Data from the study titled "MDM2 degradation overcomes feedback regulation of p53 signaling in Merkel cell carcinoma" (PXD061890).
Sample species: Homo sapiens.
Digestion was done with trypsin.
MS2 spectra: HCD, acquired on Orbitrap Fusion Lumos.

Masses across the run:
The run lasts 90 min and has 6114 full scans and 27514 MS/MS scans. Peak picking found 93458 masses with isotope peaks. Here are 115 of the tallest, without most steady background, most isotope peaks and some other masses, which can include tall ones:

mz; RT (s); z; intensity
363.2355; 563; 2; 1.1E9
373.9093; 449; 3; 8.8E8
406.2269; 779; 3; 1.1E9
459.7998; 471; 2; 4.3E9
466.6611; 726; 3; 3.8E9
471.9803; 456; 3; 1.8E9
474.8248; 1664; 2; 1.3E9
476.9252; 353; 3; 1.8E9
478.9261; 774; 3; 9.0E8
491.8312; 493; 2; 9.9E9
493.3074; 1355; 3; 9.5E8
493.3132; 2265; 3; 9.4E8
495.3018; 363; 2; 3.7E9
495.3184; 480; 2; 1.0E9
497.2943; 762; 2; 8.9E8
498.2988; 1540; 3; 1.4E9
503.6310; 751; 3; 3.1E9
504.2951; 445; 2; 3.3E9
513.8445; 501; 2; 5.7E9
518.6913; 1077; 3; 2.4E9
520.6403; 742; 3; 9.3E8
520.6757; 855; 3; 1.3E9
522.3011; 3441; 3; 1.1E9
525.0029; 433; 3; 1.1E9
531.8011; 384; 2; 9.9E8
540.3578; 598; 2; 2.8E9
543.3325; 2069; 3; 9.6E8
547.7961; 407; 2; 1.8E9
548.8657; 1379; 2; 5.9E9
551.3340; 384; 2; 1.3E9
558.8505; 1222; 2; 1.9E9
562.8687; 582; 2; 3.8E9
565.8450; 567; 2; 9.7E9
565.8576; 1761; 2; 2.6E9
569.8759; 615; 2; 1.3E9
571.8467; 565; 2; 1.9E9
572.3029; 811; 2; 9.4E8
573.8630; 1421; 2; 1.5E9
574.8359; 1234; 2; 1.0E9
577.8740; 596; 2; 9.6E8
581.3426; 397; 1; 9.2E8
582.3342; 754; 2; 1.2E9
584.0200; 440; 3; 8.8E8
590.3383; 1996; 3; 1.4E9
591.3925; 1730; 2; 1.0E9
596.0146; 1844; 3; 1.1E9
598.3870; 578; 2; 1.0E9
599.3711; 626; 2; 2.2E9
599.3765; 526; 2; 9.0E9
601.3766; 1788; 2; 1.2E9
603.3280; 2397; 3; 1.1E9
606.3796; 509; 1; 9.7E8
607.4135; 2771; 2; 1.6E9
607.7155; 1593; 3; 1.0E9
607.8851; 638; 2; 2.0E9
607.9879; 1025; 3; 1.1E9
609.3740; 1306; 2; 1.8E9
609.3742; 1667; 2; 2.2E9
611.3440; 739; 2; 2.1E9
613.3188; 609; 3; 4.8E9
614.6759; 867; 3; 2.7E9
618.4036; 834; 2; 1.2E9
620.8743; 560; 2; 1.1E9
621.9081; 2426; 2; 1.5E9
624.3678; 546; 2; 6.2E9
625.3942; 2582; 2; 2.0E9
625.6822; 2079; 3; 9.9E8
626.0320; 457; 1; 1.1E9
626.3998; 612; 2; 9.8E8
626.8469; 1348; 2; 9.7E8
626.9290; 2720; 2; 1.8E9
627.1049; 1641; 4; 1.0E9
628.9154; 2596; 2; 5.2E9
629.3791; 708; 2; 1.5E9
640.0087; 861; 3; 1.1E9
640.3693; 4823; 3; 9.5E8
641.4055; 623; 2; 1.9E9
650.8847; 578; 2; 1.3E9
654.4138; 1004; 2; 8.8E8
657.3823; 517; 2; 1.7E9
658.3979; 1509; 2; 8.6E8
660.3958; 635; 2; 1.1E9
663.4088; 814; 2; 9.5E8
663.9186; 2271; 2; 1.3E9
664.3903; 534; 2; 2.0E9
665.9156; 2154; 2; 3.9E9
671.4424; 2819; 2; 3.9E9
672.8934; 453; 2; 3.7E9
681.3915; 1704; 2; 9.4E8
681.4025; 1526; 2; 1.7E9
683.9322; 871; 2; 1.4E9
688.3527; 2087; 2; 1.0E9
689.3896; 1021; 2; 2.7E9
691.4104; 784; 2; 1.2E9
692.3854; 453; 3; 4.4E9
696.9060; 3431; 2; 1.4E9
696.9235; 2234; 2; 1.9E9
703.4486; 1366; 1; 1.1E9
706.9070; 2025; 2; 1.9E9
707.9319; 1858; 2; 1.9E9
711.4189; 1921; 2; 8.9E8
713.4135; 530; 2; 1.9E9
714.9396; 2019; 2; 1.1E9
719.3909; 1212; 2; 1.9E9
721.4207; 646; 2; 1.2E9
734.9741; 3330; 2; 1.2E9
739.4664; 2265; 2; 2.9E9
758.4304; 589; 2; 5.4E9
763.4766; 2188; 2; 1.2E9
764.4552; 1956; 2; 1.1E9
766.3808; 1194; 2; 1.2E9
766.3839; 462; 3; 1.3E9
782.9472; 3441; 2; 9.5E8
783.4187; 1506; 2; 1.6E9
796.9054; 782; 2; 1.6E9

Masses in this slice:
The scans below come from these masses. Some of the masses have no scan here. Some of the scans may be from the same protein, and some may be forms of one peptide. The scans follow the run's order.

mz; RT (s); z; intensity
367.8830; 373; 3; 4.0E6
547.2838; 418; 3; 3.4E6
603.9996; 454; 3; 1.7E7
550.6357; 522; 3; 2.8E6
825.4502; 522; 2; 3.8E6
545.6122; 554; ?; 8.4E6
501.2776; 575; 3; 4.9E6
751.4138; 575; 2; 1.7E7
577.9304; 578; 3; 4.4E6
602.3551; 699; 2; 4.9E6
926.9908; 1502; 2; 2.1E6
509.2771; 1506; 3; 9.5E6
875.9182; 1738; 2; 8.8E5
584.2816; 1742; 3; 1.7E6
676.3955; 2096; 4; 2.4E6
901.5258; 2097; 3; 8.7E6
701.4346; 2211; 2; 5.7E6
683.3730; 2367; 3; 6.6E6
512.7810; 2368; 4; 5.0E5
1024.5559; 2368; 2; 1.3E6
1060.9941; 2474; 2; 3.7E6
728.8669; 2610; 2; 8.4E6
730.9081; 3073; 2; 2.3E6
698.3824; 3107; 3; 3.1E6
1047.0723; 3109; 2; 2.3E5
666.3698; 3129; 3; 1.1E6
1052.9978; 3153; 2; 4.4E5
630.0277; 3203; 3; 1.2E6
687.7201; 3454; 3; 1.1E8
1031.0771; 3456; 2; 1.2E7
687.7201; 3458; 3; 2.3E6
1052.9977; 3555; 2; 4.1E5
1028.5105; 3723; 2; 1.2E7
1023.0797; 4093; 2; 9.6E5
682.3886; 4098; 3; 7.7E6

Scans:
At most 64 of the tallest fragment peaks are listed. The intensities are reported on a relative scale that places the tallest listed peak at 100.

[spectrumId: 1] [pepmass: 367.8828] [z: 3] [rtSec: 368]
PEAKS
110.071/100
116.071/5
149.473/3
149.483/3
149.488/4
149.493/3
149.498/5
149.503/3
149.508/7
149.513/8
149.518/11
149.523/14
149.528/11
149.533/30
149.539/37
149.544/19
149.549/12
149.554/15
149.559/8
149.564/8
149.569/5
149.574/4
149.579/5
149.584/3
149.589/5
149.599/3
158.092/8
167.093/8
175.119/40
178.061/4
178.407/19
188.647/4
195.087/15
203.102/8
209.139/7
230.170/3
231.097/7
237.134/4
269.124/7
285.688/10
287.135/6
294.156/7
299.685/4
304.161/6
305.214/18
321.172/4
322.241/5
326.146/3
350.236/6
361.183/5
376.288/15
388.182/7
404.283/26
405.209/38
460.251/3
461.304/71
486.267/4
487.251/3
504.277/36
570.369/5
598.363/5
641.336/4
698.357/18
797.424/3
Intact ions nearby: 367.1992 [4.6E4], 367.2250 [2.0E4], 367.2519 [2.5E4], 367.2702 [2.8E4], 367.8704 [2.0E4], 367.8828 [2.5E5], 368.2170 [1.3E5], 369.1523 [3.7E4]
Peptide call: (+304.21)-VGHVTER, probability 0.99
Fragment matches: 110.071 -> H immonium; 158.092 -> y1-NH3; 167.093 -> int GH-CO; 175.119 -> y1; 195.087 -> int GH; 203.102 -> int TE-CO; 209.139 -> int HV-CO; 231.097 -> int TE; 237.134 -> int HV; 287.135 -> y2-NH3; 294.156 -> int GHV; 299.685 -> b3(2+); 304.161 -> y2; 305.214 -> whole tag; 321.172 -> y5(2+); 376.288 -> a1; 388.182 -> y3-NH3; 404.283 -> b1; 405.209 -> y3; 461.304 -> b2; 486.267 -> y4-H2O; 487.251 -> y4-NH3; 504.277 -> y4; 570.369 -> a3; 598.363 -> b3; 641.336 -> y5; 698.357 -> y6

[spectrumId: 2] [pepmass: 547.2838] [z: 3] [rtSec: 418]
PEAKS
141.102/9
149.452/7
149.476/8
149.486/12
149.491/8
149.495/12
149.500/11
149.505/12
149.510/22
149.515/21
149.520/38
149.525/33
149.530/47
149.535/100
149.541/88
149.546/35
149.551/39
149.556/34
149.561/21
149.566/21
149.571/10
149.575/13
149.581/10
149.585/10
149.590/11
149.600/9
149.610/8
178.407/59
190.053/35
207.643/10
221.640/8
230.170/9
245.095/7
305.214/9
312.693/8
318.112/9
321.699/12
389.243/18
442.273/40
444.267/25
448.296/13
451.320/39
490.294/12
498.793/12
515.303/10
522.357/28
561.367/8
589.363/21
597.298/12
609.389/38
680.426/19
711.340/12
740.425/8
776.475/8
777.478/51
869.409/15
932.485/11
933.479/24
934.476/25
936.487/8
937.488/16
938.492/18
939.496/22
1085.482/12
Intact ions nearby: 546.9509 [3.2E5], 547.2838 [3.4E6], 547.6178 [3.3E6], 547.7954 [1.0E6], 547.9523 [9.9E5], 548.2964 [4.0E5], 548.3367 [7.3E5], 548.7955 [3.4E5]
Peptide call: (+304.21)-HLSEGTNSYATR, probability 0.90
Fragment matches: 221.640 -> b1(2+); 305.214 -> whole tag; 312.693 -> b3-H2O(2+); 321.699 -> b3(2+); 442.273 -> b1; 597.298 -> y5; 711.340 -> y6; 869.409 -> y8; 1085.482 -> y10

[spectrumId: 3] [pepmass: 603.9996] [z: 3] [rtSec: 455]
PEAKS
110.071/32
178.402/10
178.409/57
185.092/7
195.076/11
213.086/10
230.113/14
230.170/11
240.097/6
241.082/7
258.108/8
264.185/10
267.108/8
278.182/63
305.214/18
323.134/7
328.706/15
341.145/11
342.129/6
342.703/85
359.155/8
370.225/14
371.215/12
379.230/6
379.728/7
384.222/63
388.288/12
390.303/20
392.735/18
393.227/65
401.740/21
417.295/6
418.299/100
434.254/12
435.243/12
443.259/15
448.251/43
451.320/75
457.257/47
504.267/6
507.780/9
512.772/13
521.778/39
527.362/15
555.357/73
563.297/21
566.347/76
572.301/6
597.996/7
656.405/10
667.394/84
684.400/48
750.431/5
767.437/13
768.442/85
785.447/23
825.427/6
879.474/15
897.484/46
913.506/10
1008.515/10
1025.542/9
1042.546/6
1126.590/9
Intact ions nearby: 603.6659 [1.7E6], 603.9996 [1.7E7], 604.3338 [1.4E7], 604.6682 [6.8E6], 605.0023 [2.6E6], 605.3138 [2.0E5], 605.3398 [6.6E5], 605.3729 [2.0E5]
Peptide call: (+304.21)-IHETQETTDK(+304.21), probability 0.99
Fragment matches: 110.071 -> H immonium; 230.113 -> int TQ; 240.097 -> int QE-H2O; 258.108 -> int QE; 267.108 -> int HE; 278.182 -> b2(2+); 305.214 -> whole tag; 341.145 -> int ETQ-H2O; 342.703 -> b3(2+); 359.155 -> int ETQ; 384.222 -> b4-H2O(2+); 390.303 -> a1; 393.227 -> b4(2+); 418.299 -> b1; 448.251 -> b5-H2O(2+); 451.320 -> y1; 457.257 -> b5(2+); 504.267 -> y6-H2O(2+); 512.772 -> b6-H2O(2+); 521.778 -> b6(2+); 527.362 -> a2; 555.357 -> b2; 563.297 -> b7-H2O(2+); 566.347 -> y2; 572.301 -> b7(2+); 597.996 -> p-H2O(3+); 656.405 -> a3; 667.394 -> y3; 684.400 -> b3; 750.431 -> y4-H2O; 767.437 -> b4-H2O; 768.442 -> y4; 785.447 -> b4; 879.474 -> y5-H2O; 897.484 -> y5; 913.506 -> b5; 1008.515 -> y6-NH3; 1025.542 -> y6; 1042.546 -> b6; 1126.590 -> y7

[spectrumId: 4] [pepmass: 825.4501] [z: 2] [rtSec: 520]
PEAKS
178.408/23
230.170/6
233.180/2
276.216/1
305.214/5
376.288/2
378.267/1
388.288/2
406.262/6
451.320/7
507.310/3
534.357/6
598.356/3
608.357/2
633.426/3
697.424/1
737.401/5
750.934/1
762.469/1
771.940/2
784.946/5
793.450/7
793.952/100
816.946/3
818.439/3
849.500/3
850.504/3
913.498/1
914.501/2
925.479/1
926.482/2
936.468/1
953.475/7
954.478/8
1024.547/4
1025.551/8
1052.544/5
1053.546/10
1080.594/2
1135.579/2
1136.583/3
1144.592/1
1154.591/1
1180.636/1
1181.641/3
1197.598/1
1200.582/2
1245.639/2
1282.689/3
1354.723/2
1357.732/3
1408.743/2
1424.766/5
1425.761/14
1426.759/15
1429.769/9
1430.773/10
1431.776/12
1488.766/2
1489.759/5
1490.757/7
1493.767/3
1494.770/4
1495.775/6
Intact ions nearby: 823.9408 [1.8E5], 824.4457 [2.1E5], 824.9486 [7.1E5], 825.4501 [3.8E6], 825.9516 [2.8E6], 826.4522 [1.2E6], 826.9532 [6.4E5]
Peptide call: (+304.21)-TTTESEVM(+15.99)K(+304.21), probability 0.90
Fragment matches: 305.214 -> whole tag; 378.267 -> a1; 406.262 -> b1; 451.320 -> y1; 507.310 -> b2; 534.357 -> y2-CH4SO; 598.356 -> y2; 608.357 -> b3; 633.426 -> y3-CH4SO; 697.424 -> y3; 737.401 -> b4; 762.469 -> y4-CH4SO; 793.450 -> p-CH4SO(2+); 849.500 -> y5-CH4SO; 850.504 -> y5-CH4SO M+1; 913.498 -> y5; 925.479 -> a6; 926.482 -> a6 M+1; 953.475 -> b6; 1024.547 -> a7; 1052.544 -> b7; 1135.579 -> b8-CH4SO; 1180.636 -> y8-CH4SO

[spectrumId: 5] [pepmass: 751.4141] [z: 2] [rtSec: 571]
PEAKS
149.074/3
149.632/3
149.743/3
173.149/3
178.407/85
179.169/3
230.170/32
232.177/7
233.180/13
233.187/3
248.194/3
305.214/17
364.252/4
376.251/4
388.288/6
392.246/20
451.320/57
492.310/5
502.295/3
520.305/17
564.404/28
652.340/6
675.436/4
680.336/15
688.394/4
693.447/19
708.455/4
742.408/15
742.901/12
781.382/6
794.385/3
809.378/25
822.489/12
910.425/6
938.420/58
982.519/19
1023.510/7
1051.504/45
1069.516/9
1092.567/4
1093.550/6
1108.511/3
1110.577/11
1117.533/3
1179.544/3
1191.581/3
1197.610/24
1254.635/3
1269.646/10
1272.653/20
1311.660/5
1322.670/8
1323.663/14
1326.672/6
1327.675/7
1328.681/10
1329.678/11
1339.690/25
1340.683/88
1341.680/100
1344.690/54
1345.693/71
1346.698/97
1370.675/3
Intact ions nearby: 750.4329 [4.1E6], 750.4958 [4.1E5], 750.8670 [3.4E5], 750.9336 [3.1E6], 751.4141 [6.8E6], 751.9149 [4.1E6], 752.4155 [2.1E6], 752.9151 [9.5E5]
Peptide call: (+304.21)-SQC(+57.02)EELK(+304.21), probability 0.99
Fragment matches: 305.214 -> whole tag; 364.252 -> a1; 392.246 -> b1; 451.320 -> y1; 492.310 -> a2; 502.295 -> b2-H2O; 520.305 -> b2; 564.404 -> y2; 652.340 -> a3; 675.436 -> y3-H2O; 680.336 -> b3; 693.447 -> y3; 742.408 -> p-H2O(2+); 742.901 -> p-NH3(2+); 781.382 -> a4; 809.378 -> b4; 822.489 -> y4; 910.425 -> a5; 938.420 -> b5; 982.519 -> y5; 1023.510 -> a6; 1051.504 -> b6; 1092.567 -> y6-H2O; 1093.550 -> y6-NH3; 1110.577 -> y6

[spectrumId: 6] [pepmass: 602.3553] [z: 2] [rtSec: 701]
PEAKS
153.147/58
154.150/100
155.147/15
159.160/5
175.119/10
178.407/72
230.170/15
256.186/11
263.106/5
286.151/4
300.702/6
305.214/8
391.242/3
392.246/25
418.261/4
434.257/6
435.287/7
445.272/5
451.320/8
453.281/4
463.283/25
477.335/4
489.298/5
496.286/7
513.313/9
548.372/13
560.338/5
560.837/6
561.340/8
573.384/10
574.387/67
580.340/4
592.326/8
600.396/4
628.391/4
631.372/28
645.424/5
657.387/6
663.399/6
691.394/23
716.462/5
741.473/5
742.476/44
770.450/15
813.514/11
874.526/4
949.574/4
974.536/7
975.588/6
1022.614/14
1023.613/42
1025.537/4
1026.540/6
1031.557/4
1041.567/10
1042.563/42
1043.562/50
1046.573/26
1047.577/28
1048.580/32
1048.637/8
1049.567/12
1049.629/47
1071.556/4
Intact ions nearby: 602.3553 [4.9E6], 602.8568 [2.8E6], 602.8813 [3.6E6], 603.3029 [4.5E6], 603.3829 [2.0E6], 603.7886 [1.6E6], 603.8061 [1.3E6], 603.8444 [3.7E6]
Peptide call: (+304.21)-ETGVPIAGR, probability 0.90
Fragment matches: 175.119 -> y1; 286.151 -> y3-NH3; 305.214 -> whole tag; 434.257 -> b1; 496.286 -> y5-NH3; 513.313 -> y5; 592.326 -> b3; 663.399 -> a4; 691.394 -> b4; 770.450 -> y8

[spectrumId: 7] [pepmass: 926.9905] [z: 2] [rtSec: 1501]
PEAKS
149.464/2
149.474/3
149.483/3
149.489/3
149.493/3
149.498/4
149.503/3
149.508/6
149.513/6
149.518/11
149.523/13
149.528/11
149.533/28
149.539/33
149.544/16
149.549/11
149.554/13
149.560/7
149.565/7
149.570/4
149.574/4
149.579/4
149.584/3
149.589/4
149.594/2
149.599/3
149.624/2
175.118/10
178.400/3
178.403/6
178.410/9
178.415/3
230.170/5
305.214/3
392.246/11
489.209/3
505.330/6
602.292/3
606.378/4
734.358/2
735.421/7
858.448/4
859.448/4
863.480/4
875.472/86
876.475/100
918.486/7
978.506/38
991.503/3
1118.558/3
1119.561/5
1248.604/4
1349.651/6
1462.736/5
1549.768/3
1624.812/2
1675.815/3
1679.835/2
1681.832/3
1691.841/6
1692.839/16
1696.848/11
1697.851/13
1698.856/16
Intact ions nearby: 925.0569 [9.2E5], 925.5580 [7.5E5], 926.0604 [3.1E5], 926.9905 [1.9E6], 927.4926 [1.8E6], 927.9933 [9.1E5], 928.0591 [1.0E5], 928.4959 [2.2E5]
Peptide call: (+304.21)-SLTEQDPYNNIVR, probability 0.99
Fragment matches: 175.118 -> y1; 305.214 -> whole tag; 392.246 -> b1; 489.209 -> int PYNN; 505.330 -> b2; 602.292 -> int PYNNI; 606.378 -> b3; 735.421 -> b4; 858.448 -> y7-NH3; 859.448 -> y7-NH3 M+1; 863.480 -> b5; 875.472 -> y7; 978.506 -> b6; 1118.558 -> y9

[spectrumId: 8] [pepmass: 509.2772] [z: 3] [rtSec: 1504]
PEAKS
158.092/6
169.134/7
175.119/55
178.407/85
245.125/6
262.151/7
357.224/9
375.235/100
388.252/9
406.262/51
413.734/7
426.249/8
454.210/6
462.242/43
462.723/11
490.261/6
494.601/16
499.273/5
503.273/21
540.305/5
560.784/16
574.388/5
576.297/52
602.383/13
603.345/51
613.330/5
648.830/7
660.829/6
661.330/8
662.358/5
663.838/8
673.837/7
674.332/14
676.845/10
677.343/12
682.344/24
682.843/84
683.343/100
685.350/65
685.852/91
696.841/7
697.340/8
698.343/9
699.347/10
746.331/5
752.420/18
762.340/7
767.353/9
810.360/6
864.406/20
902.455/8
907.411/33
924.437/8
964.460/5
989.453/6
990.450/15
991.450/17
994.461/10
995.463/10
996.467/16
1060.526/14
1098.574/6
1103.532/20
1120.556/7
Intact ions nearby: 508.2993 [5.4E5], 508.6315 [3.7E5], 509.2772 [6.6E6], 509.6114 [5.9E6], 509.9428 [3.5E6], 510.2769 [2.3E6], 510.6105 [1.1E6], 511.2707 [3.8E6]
Peptide call: (+304.21)-TPVPSDIDISR with a sodium ion in place of a proton (+21.982 Da); the site is not settled, probability 0.90
Fragment matches: 158.092 -> y1-NH3; 175.119 -> y1; 245.125 -> y2-NH3; 262.151 -> y2; 357.224 -> y3-H2O; 375.235 -> y3; 406.262 -> b1; 454.210 -> y8-NH3(2+); 462.723 -> y8(2+); 490.261 -> y4; 503.273 -> p-H2O(3+); 560.784 -> y10(2+); 574.388 -> a3; 602.383 -> b3; 603.345 -> y5; 810.360 -> y7-NH3; 907.411 -> y8-NH3; 924.437 -> y8; 1103.532 -> y10-NH3; 1120.556 -> y10

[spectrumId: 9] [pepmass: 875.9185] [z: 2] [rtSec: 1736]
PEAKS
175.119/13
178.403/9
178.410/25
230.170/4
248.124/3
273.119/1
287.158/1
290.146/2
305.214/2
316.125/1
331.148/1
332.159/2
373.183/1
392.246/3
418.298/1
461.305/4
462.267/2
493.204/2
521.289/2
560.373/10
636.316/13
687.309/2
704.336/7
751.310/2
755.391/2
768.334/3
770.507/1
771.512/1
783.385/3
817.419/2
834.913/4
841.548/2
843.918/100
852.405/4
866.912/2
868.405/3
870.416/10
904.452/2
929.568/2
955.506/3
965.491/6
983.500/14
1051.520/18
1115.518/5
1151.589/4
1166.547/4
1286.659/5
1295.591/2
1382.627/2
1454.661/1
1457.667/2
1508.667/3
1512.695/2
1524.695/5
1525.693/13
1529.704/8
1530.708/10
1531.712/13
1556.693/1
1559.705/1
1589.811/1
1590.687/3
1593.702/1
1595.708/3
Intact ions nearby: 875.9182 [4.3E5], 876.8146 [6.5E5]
Peptide call: (+304.21)-SEDFSLPAYM(+15.99)DR, probability 0.99
Fragment matches: 175.119 -> y1; 273.119 -> y2-NH3; 290.146 -> y2; 305.214 -> whole tag; 332.159 -> int PAY; 373.183 -> y3-CH4SO; 392.246 -> b1; 521.289 -> b2; 636.316 -> b3; 704.336 -> y6-CH4SO; 751.310 -> y6-NH3; 755.391 -> a4; 768.334 -> y6; 783.385 -> b4; 817.419 -> y7-CH4SO; 843.918 -> p-CH4SO(2+); 852.405 -> b5-H2O; 866.912 -> p-H2O(2+); 870.416 -> b5; 904.452 -> y8-CH4SO; 955.506 -> a6; 965.491 -> b6-H2O; 983.500 -> b6; 1051.520 -> y9-CH4SO; 1115.518 -> y9; 1151.589 -> b8; 1166.547 -> y10-CH4SO; 1295.591 -> y11-CH4SO

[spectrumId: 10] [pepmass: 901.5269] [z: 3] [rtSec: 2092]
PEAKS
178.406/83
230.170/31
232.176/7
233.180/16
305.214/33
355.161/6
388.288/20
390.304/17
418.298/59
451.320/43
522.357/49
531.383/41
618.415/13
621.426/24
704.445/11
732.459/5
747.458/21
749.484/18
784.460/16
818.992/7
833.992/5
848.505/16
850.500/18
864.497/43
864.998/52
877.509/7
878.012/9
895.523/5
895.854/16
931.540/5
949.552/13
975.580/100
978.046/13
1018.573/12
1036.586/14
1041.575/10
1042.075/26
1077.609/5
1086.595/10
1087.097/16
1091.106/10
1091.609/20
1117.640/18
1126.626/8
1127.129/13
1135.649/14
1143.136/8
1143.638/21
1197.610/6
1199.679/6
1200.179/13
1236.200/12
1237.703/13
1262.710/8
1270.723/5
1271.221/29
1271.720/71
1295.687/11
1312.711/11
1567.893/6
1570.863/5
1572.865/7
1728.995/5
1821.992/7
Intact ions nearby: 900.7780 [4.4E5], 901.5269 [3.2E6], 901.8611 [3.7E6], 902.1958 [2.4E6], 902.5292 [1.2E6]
Peptide call: (+304.21)-LISETTSVC(+57.02)K(+304.21)PEQVAK(+304.21), probability 0.99
Fragment matches: 305.214 -> whole tag; 355.161 -> int PEQ; 390.304 -> a1; 418.298 -> b1; 451.320 -> y1; 522.357 -> y2; 531.383 -> b2; 618.415 -> b3; 621.426 -> y3; 704.445 -> y7(2+); 732.459 -> y4-NH3; 747.458 -> b4; 749.484 -> y4; 784.460 -> y8(2+); 833.992 -> y9(2+); 848.505 -> b5; 864.497 -> b10(2+); 864.998 -> b10(2+) M+1; 877.509 -> y10(2+); 878.012 -> y10(2+) M+1; 895.523 -> p-H2O(3+); 895.854 -> p-NH3(3+); 931.540 -> b6-H2O; 949.552 -> b6; 975.580 -> y6; 1018.573 -> b7-H2O; 1036.586 -> b7; 1041.575 -> b13(2+); 1086.595 -> y14(2+); 1087.097 -> y14(2+) M+1; 1091.106 -> b14(2+); 1091.609 -> b14(2+) M+1; 1117.640 -> b8-H2O; 1126.626 -> b15(2+); 1127.129 -> b15(2+) M+1; 1135.649 -> b8; 1143.136 -> y15(2+); 1143.638 -> y15(2+) M+1; 1295.687 -> b9

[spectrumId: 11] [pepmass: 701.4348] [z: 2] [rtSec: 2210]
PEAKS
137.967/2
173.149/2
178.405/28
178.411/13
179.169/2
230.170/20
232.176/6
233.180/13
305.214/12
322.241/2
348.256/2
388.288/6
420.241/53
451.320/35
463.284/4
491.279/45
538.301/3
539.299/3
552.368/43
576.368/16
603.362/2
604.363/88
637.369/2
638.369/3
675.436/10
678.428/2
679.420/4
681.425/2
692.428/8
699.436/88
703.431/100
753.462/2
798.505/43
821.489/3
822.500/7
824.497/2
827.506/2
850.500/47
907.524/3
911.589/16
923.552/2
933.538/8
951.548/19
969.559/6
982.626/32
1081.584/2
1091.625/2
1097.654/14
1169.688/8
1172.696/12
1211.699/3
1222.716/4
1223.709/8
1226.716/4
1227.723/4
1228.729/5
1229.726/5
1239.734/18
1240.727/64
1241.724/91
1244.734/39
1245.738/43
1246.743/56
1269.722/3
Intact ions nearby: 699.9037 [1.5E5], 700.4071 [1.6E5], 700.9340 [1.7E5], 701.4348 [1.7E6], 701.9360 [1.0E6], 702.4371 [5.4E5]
Peptide call: (+304.21)-DAIVFTK(+304.21), probability 0.60; alternatively (+304.21)-DALVFTK(+304.21), probability 0.40
Fragment matches for the first candidate: 305.214 -> whole tag; 420.241 -> b1; 451.320 -> y1; 463.284 -> a2; 491.279 -> b2; 552.368 -> y2; 576.368 -> a3; 604.363 -> b3; 675.436 -> a4; 681.425 -> y3-H2O; 692.428 -> p-H2O(2+); 699.436 -> y3; 703.431 -> b4; 798.505 -> y4; 822.500 -> a5; 850.500 -> b5; 911.589 -> y5; 923.552 -> a6; 933.538 -> b6-H2O; 951.548 -> b6; 982.626 -> y6

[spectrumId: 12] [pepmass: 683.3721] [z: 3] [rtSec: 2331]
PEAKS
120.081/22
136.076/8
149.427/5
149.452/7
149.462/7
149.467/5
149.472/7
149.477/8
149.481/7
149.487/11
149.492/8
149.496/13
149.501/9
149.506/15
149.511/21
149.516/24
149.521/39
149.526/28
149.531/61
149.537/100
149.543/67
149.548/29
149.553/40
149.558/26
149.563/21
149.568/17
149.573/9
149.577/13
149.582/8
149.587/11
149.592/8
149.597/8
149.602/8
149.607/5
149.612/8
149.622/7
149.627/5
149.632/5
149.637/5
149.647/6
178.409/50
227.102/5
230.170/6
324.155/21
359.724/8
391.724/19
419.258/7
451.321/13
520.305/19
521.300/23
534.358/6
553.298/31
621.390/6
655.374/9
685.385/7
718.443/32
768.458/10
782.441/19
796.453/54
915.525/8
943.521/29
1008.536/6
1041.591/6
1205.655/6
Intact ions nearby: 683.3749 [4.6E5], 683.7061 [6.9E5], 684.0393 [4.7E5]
Peptide call: (+304.21)-NTYIFPPEPSM(+15.99)K(+304.21), probability 0.99
Fragment matches: 120.081 -> F immonium; 136.076 -> Y immonium; 324.155 -> int PPE; 359.724 -> y4-CH4SO(2+); 391.724 -> y4(2+); 419.258 -> b1; 451.321 -> y1; 520.305 -> b2; 521.300 -> y7-CH4SO(2+); 534.358 -> y2-CH4SO; 553.298 -> y7(2+); 621.390 -> y3-CH4SO; 655.374 -> a3; 685.385 -> y3; 718.443 -> y4-CH4SO; 768.458 -> a4; 782.441 -> y4; 796.453 -> b4; 915.525 -> a5; 943.521 -> b5; 1008.536 -> y6; 1041.591 -> y7-CH4SO

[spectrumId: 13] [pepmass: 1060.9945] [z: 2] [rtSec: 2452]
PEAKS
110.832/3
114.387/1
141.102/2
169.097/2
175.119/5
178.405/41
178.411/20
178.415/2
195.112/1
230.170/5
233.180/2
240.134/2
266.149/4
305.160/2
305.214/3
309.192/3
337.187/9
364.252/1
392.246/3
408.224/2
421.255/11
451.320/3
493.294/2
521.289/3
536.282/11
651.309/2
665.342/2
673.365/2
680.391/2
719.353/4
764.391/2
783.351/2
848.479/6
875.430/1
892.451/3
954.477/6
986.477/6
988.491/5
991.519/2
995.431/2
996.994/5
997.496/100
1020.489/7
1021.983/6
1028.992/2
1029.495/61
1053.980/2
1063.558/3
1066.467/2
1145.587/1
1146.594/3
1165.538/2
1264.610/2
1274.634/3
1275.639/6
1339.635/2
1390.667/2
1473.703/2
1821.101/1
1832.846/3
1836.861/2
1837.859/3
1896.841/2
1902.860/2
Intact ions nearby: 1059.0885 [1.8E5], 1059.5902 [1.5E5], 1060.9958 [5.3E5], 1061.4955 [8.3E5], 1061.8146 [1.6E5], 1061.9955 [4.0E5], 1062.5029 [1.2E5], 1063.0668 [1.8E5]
Peptide call: (+304.21)-SEM(+15.99)DEM(+15.99)AVQLDDVFR, probability 0.90
Fragment matches: 175.119 -> y1; 305.160 -> y2-NH3; 305.214 -> whole tag; 364.252 -> a1; 392.246 -> b1; 421.255 -> y3; 493.294 -> a2; 521.289 -> b2; 536.282 -> y4; 651.309 -> y5; 719.353 -> b4-CH4SO; 764.391 -> y6; 783.351 -> b4; 875.430 -> y7-NH3; 892.451 -> y7; 991.519 -> y8; 995.431 -> b6-CH4SO; 1028.992 -> p-CH4SO(2+); 1066.467 -> b7-CH4SO; 1145.587 -> y10-CH4SO; 1165.538 -> b8-CH4SO; 1274.634 -> y11-CH4SO

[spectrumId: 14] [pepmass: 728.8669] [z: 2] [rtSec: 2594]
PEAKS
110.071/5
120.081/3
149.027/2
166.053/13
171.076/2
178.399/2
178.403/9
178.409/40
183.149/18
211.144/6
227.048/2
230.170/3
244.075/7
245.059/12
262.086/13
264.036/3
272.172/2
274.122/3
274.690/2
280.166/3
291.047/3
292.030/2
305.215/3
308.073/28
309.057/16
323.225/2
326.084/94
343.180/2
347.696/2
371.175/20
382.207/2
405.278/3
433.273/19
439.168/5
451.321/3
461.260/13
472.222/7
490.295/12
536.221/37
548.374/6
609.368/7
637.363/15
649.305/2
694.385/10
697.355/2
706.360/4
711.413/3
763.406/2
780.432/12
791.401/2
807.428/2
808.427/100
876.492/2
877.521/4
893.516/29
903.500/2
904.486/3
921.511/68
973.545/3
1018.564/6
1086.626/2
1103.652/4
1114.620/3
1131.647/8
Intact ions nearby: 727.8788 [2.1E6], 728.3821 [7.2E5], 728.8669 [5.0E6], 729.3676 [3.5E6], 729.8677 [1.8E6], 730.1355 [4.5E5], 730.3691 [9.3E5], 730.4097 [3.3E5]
Peptide call: (+304.21)-QGFGNLPIC(+57.02)M(+15.99), probability 0.99
Fragment matches: 120.081 -> F immonium; 166.053 -> y1; 183.149 -> int LP-CO; 211.144 -> int LP; 262.086 -> y2-CH4SO; 274.122 -> int IC(+57.02); 305.215 -> whole tag; 308.073 -> y2-H2O; 326.084 -> y2; 371.175 -> int PIC(+57.02); 382.207 -> int GNLP; 405.278 -> a1; 433.273 -> b1; 439.168 -> y3; 472.222 -> y4-CH4SO; 490.295 -> b2; 536.221 -> y4; 609.368 -> a3; 637.363 -> b3; 649.305 -> y5; 694.385 -> b4; 780.432 -> a5; 791.401 -> b5-NH3; 808.427 -> b5; 893.516 -> a6; 903.500 -> b6-H2O; 904.486 -> b6-NH3; 921.511 -> b6; 1018.564 -> b7; 1103.652 -> a8; 1114.620 -> b8-NH3; 1131.647 -> b8

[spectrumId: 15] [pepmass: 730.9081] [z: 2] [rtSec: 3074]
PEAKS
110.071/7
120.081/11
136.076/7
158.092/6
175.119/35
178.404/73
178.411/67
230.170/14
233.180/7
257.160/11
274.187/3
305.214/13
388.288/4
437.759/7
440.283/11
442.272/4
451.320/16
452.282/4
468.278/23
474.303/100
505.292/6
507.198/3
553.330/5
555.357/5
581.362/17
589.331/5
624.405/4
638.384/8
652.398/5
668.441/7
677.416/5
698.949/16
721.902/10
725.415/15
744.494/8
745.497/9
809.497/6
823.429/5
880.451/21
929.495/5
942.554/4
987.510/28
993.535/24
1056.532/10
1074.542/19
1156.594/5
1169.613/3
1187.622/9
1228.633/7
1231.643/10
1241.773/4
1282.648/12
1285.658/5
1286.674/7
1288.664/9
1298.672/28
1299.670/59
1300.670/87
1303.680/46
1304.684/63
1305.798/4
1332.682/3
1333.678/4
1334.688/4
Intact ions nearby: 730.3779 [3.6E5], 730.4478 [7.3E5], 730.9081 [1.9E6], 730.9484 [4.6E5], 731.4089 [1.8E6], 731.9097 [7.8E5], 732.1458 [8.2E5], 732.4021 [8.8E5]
Peptide call: (+304.21)-YLGSFDSIVR, probability 0.99
Fragment matches: 120.081 -> F immonium; 136.076 -> Y immonium; 158.092 -> y1-NH3; 175.119 -> y1; 257.160 -> y2-NH3; 274.187 -> y2; 305.214 -> whole tag; 440.283 -> a1; 468.278 -> b1; 474.303 -> y4; 581.362 -> b2; 589.331 -> y5; 638.384 -> b3; 721.902 -> p-H2O(2+); 725.415 -> b4; 823.429 -> y7; 880.451 -> y8; 987.510 -> b6; 993.535 -> y9; 1056.532 -> b7-H2O; 1074.542 -> b7; 1169.613 -> b8-H2O; 1187.622 -> b8

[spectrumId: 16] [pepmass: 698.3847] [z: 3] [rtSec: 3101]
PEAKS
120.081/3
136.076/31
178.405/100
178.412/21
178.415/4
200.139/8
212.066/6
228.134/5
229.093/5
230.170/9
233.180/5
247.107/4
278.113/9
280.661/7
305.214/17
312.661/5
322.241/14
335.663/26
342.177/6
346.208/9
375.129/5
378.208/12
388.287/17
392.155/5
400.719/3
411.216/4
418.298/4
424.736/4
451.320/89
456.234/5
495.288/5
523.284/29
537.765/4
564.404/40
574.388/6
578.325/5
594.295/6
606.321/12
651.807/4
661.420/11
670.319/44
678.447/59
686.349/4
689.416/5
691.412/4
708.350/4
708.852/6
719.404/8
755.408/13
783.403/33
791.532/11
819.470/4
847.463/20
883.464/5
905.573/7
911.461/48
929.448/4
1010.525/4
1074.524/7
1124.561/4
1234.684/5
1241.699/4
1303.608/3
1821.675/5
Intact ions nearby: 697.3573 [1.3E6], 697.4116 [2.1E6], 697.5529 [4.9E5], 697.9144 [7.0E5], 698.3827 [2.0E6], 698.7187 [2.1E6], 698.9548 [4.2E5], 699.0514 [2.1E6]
Peptide call: (+304.21)-W(+31.99)M(+15.99)IQYNNLNLK(+304.21), probability 0.90
Fragment matches: 136.076 -> Y immonium; 200.139 -> int NL-CO; 228.134 -> int NL; 229.093 -> int NN; 278.113 -> int YN; 305.214 -> whole tag; 342.177 -> int NNL; 392.155 -> int YNN; 451.320 -> y1; 495.288 -> a1; 523.284 -> b1; 564.404 -> y2; 606.321 -> b2-CH4SO; 661.420 -> y3-NH3; 670.319 -> b2; 678.447 -> y3; 719.404 -> b3-CH4SO; 755.408 -> a3; 783.403 -> b3; 791.532 -> y4; 847.463 -> b4-CH4SO; 883.464 -> a4; 905.573 -> y5; 911.461 -> b4; 1010.525 -> b5-CH4SO; 1074.524 -> b5

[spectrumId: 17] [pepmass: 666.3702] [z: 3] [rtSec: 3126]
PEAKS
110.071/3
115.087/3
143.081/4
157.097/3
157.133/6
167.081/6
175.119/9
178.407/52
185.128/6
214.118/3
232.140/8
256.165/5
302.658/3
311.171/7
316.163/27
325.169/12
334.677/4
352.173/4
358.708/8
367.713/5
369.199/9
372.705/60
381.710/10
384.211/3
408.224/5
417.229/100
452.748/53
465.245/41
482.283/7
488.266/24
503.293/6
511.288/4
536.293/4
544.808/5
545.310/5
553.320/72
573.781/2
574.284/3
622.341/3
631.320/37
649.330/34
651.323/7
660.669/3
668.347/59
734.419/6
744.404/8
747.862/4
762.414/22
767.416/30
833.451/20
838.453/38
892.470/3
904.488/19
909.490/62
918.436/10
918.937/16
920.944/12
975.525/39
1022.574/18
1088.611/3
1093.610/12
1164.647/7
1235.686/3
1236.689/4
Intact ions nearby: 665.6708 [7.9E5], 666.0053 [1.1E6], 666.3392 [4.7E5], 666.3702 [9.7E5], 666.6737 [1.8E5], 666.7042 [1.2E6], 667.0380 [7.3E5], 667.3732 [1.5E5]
Peptide call: (+304.21)-C(+57.02)PSIAAAIAAVN(+0.98)ALHGR, probability 0.99
Fragment matches: 110.071 -> H immonium; 115.087 -> int AA-CO; 143.081 -> int AA; 157.133 -> int IA-CO; 175.119 -> y1; 185.128 -> int IA; 214.118 -> int AAA; 232.140 -> y2; 256.165 -> int IAA; 334.677 -> y6(2+); 352.173 -> y3-NH3; 369.199 -> y3; 384.211 -> y7(2+); 465.245 -> b1; 482.283 -> y4; 511.288 -> int PSIAAA; 536.293 -> y5-NH3; 553.320 -> y5; 631.320 -> b3-H2O; 649.330 -> b3; 651.323 -> y6-NH3; 668.347 -> y6; 734.419 -> a4; 744.404 -> b4-H2O; 762.414 -> b4; 767.416 -> y7; 833.451 -> b5; 838.453 -> y8; 892.470 -> y9-NH3; 904.488 -> b6; 909.490 -> y9; 975.525 -> b7; 1022.574 -> y10; 1088.611 -> b8; 1093.610 -> y11; 1164.647 -> y12; 1235.686 -> y13; 1236.689 -> y13 M+1

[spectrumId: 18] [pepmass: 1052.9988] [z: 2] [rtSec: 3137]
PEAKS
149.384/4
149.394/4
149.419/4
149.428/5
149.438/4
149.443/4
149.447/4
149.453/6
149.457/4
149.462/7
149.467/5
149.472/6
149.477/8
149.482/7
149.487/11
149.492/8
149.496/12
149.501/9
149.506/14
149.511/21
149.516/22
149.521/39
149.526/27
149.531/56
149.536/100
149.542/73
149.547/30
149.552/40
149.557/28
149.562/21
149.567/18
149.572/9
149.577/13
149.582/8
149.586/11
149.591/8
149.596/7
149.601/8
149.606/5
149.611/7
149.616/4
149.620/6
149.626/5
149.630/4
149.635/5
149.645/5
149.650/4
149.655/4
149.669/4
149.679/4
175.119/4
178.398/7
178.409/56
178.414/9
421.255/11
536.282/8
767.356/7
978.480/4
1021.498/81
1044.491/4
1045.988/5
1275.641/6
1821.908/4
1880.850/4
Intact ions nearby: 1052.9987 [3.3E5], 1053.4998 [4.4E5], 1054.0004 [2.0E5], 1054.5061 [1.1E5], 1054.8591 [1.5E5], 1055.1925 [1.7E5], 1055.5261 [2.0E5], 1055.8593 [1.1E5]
Compared with scan 13, the neutral mass is about 15.99 Da lighter. Recurring here: that scan's y1, y3 and y4. Shifted by that mass: that scan's b4 to 767.356.
Peptide call: (+304.21)-SEMDEM(+15.99)AVQLDDVFR, probability 0.90
Fragment matches: 175.119 -> y1; 421.255 -> y3; 536.282 -> y4; 767.356 -> b4; 1044.491 -> p-NH3(2+)

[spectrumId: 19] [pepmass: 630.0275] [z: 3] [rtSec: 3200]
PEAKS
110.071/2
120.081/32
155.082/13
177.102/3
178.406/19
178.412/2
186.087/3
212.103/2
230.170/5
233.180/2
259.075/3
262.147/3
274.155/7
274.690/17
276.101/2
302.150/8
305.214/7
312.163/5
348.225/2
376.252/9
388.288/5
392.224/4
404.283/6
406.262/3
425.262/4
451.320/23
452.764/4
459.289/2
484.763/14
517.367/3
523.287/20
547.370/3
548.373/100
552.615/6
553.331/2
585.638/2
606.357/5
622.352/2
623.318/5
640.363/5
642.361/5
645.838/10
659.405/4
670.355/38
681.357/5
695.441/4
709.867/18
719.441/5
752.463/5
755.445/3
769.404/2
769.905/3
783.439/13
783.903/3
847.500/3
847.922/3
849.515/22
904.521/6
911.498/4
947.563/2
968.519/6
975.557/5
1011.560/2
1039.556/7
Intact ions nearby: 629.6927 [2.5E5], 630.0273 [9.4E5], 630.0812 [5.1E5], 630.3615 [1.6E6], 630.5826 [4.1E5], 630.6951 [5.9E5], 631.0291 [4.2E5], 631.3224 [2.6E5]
Peptide call: unassigned

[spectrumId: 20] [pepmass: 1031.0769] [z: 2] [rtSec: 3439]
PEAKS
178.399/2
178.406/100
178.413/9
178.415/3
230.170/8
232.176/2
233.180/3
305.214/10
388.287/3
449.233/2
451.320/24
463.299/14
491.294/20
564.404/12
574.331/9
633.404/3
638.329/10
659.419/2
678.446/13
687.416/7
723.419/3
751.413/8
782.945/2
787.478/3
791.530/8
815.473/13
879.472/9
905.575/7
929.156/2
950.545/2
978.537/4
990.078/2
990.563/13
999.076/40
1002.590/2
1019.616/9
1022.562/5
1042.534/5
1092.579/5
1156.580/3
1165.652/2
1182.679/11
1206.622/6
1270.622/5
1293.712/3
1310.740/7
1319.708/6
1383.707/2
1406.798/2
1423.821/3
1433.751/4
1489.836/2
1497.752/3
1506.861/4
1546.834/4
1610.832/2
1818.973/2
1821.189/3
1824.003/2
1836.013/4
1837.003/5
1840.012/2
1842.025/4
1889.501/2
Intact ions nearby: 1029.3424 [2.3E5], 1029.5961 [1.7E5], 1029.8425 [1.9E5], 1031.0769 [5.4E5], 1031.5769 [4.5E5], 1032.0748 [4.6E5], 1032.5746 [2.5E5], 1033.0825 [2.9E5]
Relative to scan 16, the neutral mass is about 31.99 Da lighter. The peaks in common include that scan's y1, y2, y3, y4 and y5. Shifted by that mass: that scan's b1 to 491.294, b2 to 638.329, b3 to 751.413, b4 to 879.472, b5 to 1042.534.
Peptide call: (+304.21)-WM(+15.99)IQYNNLNLK(+304.21), probability 0.99
Fragment matches: 305.214 -> whole tag; 451.320 -> y1; 463.299 -> a1; 491.294 -> b1; 564.404 -> y2; 574.331 -> b2-CH4SO; 638.329 -> b2; 678.446 -> y3; 687.416 -> b3-CH4SO; 723.419 -> a3; 751.413 -> b3; 791.530 -> y4; 815.473 -> b4-CH4SO; 879.472 -> b4; 905.575 -> y5; 978.537 -> b5-CH4SO; 999.076 -> p-CH4SO(2+); 1002.590 -> y6-NH3; 1019.616 -> y6; 1022.562 -> p-NH3(2+); 1042.534 -> b5; 1092.579 -> b6-CH4SO; 1156.580 -> b6; 1165.652 -> y7-NH3; 1182.679 -> y7; 1206.622 -> b7-CH4SO; 1270.622 -> b7; 1293.712 -> y8-NH3; 1310.740 -> y8; 1319.708 -> b8-CH4SO; 1383.707 -> b8; 1406.798 -> y9-NH3; 1423.821 -> y9; 1433.751 -> b9-CH4SO; 1497.752 -> b9; 1506.861 -> y10-CH4SO; 1546.834 -> b10-CH4SO; 1610.832 -> b10

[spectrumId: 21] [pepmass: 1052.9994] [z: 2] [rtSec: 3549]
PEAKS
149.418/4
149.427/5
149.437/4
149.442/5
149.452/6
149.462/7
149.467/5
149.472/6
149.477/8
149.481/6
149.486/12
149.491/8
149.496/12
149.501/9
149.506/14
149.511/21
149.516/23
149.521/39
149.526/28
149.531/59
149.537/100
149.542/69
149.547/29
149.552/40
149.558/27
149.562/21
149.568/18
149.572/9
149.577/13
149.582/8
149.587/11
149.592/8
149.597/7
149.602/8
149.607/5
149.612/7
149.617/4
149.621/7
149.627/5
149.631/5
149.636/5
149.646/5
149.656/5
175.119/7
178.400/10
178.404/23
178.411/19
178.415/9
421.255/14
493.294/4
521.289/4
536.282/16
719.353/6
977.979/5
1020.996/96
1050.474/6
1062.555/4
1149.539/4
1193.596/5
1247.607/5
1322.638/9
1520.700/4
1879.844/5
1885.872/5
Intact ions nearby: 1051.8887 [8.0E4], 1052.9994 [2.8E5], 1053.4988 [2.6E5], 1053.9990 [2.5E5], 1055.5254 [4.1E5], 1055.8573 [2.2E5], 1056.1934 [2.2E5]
Same precursor as scan 18, but 7 min later. A modification may sit on another residue here, which would move the fragments between the two sites. Shared peaks include that scan's y1, y3 and y4.
Peptide call: (+304.21)-SEM(+15.99)DEMAVQLDDVFR, probability 0.90
Fragment matches: 175.119 -> y1; 421.255 -> y3; 493.294 -> a2; 521.289 -> b2; 536.282 -> y4; 719.353 -> b4-CH4SO; 1020.996 -> p-CH4SO(2+); 1050.474 -> b7-CH4SO; 1062.555 -> y9; 1149.539 -> b8-CH4SO; 1193.596 -> y10; 1322.638 -> y11; 1520.700 -> y13-CH4SO

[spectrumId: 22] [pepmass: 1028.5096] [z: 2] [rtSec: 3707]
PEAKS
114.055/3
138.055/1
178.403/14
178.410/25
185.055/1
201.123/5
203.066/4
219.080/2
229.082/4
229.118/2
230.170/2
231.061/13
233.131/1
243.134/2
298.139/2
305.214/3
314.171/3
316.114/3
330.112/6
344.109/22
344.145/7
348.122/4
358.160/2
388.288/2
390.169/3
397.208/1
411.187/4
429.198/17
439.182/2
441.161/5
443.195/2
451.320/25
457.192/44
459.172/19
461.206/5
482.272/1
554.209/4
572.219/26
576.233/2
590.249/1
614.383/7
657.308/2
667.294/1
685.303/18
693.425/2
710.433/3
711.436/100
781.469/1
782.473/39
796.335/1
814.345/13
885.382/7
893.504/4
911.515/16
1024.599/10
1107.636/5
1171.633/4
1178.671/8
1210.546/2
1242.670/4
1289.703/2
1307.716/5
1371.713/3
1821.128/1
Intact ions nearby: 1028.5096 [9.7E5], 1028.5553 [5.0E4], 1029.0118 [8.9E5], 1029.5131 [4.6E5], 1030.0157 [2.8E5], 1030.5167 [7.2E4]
Peptide call: (+42.01)-ADDIDIEAM(+15.99)LEAPYK(+304.21), probability 0.99
Fragment matches: 114.055 -> b1; 201.123 -> int DI-CO; 203.066 -> int DD-CO; 219.080 -> int AM(+15.99); 229.082 -> b2; 229.118 -> int DI; 231.061 -> int DD; 243.134 -> int IE; 298.139 -> int EAP; 305.214 -> whole tag; 314.171 -> int IEA; 316.114 -> a3; 330.112 -> int EAM(+15.99)-H2O; 344.109 -> b3; 344.145 -> int DDI; 348.122 -> int EAM(+15.99); 358.160 -> int DIE; 390.169 -> int M(+15.99)LE; 429.198 -> a4; 439.182 -> b4-H2O; 451.320 -> y1; 457.192 -> b4; 459.172 -> int DDID; 461.206 -> int IEAM(+15.99); 554.209 -> b5-H2O; 572.219 -> b5; 614.383 -> y2; 657.308 -> a6; 667.294 -> b6-H2O; 685.303 -> b6; 693.425 -> y3-H2O; 711.436 -> y3; 782.473 -> y4; 796.335 -> b7-H2O; 814.345 -> b7; 885.382 -> b8; 893.504 -> y5-H2O; 911.515 -> y5; 1024.599 -> y6; 1107.636 -> y7-CH4SO; 1171.633 -> y7; 1178.671 -> y8-CH4SO; 1210.546 -> b11-CH4SO; 1242.670 -> y8; 1307.716 -> y9-CH4SO; 1371.713 -> y9

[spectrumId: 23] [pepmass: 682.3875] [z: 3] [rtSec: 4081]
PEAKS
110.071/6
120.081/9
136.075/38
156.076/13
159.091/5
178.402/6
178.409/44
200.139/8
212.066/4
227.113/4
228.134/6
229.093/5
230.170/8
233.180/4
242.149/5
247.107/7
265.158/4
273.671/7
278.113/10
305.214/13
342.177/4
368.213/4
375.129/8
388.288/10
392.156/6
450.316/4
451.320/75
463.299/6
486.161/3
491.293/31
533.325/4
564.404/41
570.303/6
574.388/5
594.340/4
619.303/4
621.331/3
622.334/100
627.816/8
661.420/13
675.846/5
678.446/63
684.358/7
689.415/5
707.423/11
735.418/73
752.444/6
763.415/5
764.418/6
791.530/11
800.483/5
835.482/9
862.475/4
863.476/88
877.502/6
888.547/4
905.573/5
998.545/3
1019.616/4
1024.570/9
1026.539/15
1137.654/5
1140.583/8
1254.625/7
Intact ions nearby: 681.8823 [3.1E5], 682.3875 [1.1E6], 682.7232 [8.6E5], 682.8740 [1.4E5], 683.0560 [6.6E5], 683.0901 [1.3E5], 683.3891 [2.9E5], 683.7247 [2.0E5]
Compared with scan 20, this peptide measures about 16.00 Da lighter. Shared peaks include that scan's b1, y1, y2, y3, y4, y5 and y6. Moved by the same mass: scan 20's b2 to 622.334, b3 to 735.418, b4 to 863.476, b5 to 1026.539, b6 to 1140.583.
Peptide call: (+304.21)-WMIQYNNLNLK(+304.21), probability 0.99
Fragment matches: 136.075 -> Y immonium; 159.091 -> W immonium; 200.139 -> int NL-CO; 228.134 -> int NL; 229.093 -> int NN; 242.149 -> int IQ; 278.113 -> int YN; 305.214 -> whole tag; 342.177 -> int NNL; 392.156 -> int YNN; 451.320 -> y1; 463.299 -> a1; 491.293 -> b1; 564.404 -> y2; 594.340 -> a2; 622.334 -> b2; 661.420 -> y3-NH3; 678.446 -> y3; 707.423 -> a3; 735.418 -> b3; 791.530 -> y4; 835.482 -> a4; 863.476 -> b4; 888.547 -> y5-NH3; 905.573 -> y5; 998.545 -> a5; 1019.616 -> y6; 1026.539 -> b5; 1140.583 -> b6; 1254.625 -> b7

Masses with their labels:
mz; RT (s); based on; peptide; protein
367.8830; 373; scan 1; (+304.21)-VGHVTER; RBM39 (or a close relative)
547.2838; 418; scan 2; (+304.21)-HLSEGTNSYATR; MORC3
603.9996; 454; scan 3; (+304.21)-IHETQETTDK(+304.21); MORC3
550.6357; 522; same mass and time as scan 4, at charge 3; (+304.21)-TTTESEVM(+15.99)K(+304.21); MTHFD1
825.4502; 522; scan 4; (+304.21)-TTTESEVM(+15.99)K(+304.21); MTHFD1
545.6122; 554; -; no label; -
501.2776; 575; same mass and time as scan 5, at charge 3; (+304.21)-SQC(+57.02)EELK(+304.21); MORC3
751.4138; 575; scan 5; (+304.21)-SQC(+57.02)EELK(+304.21); MORC3
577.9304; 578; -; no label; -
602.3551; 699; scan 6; (+304.21)-ETGVPIAGR; MTHFD1
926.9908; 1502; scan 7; (+304.21)-SLTEQDPYNNIVR; MMUT
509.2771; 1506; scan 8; (+304.21)-TPVPSDIDISR and a sodium ion in place of a proton (+21.982 Da), position not fixed by the fragments; MTHFD1
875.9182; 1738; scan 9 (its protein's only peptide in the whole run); (+304.21)-SEDFSLPAYM(+15.99)DR; COX4I1 (rests on one peptide)
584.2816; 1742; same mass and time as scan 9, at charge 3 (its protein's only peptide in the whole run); (+304.21)-SEDFSLPAYM(+15.99)DR; COX4I1 (rests on one peptide)
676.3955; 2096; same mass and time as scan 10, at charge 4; (+304.21)-LISETTSVC(+57.02)K(+304.21)PEQVAK(+304.21); KDSR
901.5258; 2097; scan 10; (+304.21)-LISETTSVC(+57.02)K(+304.21)PEQVAK(+304.21); KDSR
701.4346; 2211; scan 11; (+304.21)-DAIVFTK(+304.21) (I or L uncertain); MORC3 (or a close relative)
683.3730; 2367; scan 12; (+304.21)-NTYIFPPEPSM(+15.99)K(+304.21); MMUT
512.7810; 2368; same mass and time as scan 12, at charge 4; (+304.21)-NTYIFPPEPSM(+15.99)K(+304.21); MMUT
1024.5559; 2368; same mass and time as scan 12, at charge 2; (+304.21)-NTYIFPPEPSM(+15.99)K(+304.21); MMUT
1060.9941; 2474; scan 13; (+304.21)-SEM(+15.99)DEM(+15.99)AVQLDDVFR; MORC3
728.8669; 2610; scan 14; (+304.21)-QGFGNLPIC(+57.02)M(+15.99); MTHFD1 (or a close relative)
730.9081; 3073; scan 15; (+304.21)-YLGSFDSIVR; KDSR
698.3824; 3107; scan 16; (+304.21)-W(+31.99)M(+15.99)IQYNNLNLK(+304.21); MTHFD1
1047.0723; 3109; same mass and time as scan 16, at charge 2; (+304.21)-W(+31.99)M(+15.99)IQYNNLNLK(+304.21); MTHFD1
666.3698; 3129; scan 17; (+304.21)-C(+57.02)PSIAAAIAAVN(+0.98)ALHGR; RBM39
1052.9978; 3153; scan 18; (+304.21)-SEMDEM(+15.99)AVQLDDVFR; MORC3
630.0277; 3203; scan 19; no label; -
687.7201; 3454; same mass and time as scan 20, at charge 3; (+304.21)-WM(+15.99)IQYNNLNLK(+304.21); MTHFD1
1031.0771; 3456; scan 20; (+304.21)-WM(+15.99)IQYNNLNLK(+304.21); MTHFD1
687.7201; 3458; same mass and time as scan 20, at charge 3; (+304.21)-WM(+15.99)IQYNNLNLK(+304.21); MTHFD1
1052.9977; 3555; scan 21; (+304.21)-SEM(+15.99)DEMAVQLDDVFR; MORC3
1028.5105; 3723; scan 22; (+42.01)-ADDIDIEAM(+15.99)LEAPYK(+304.21); RBM39
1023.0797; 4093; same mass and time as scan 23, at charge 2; (+304.21)-WMIQYNNLNLK(+304.21); MTHFD1
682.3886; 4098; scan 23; (+304.21)-WMIQYNNLNLK(+304.21); MTHFD1

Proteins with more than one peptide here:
- Scans 1, 17 and 22: 3 peptides of RNA-binding protein 39 (RBM39, Q14498). These scans cover residues 2-16, 323-329 and 478-494 of its 530 residues. 1 of the peptides could also come from a close relative.
- Scans 2, 3, 5, 11, 13, 18 and 21: 5 peptides of MORC family CW-type zinc finger protein 3 (MORC3, Q14149). These scans cover residues 114-120, 512-523, 678-687, 807-821 and 849-855 of its 939 residues. 1 of the peptides could also come from a close relative.
- Scans 4, 6, 8, 14, 16, 20 and 23: 5 peptides of C-1-tetrahydrofolate synthase, cytoplasmic (MTHFD1, P11586). These scans cover residues 75-83, 158-166, 303-324 and 855-864 of its 935 residues. 1 of the peptides could also come from a close relative.
- Scans 7 and 12: 2 peptides of Methylmalonyl-CoA mutase, mitochondrial (MMUT, P22033). These scans cover residues 229-240 and 357-369 of its 750 residues.
- Scans 10 and 15: 2 peptides of 3-ketodihydrosphingosine reductase (KDSR, Q06136). These scans cover residues 237-252 and 307-316 of its 332 residues.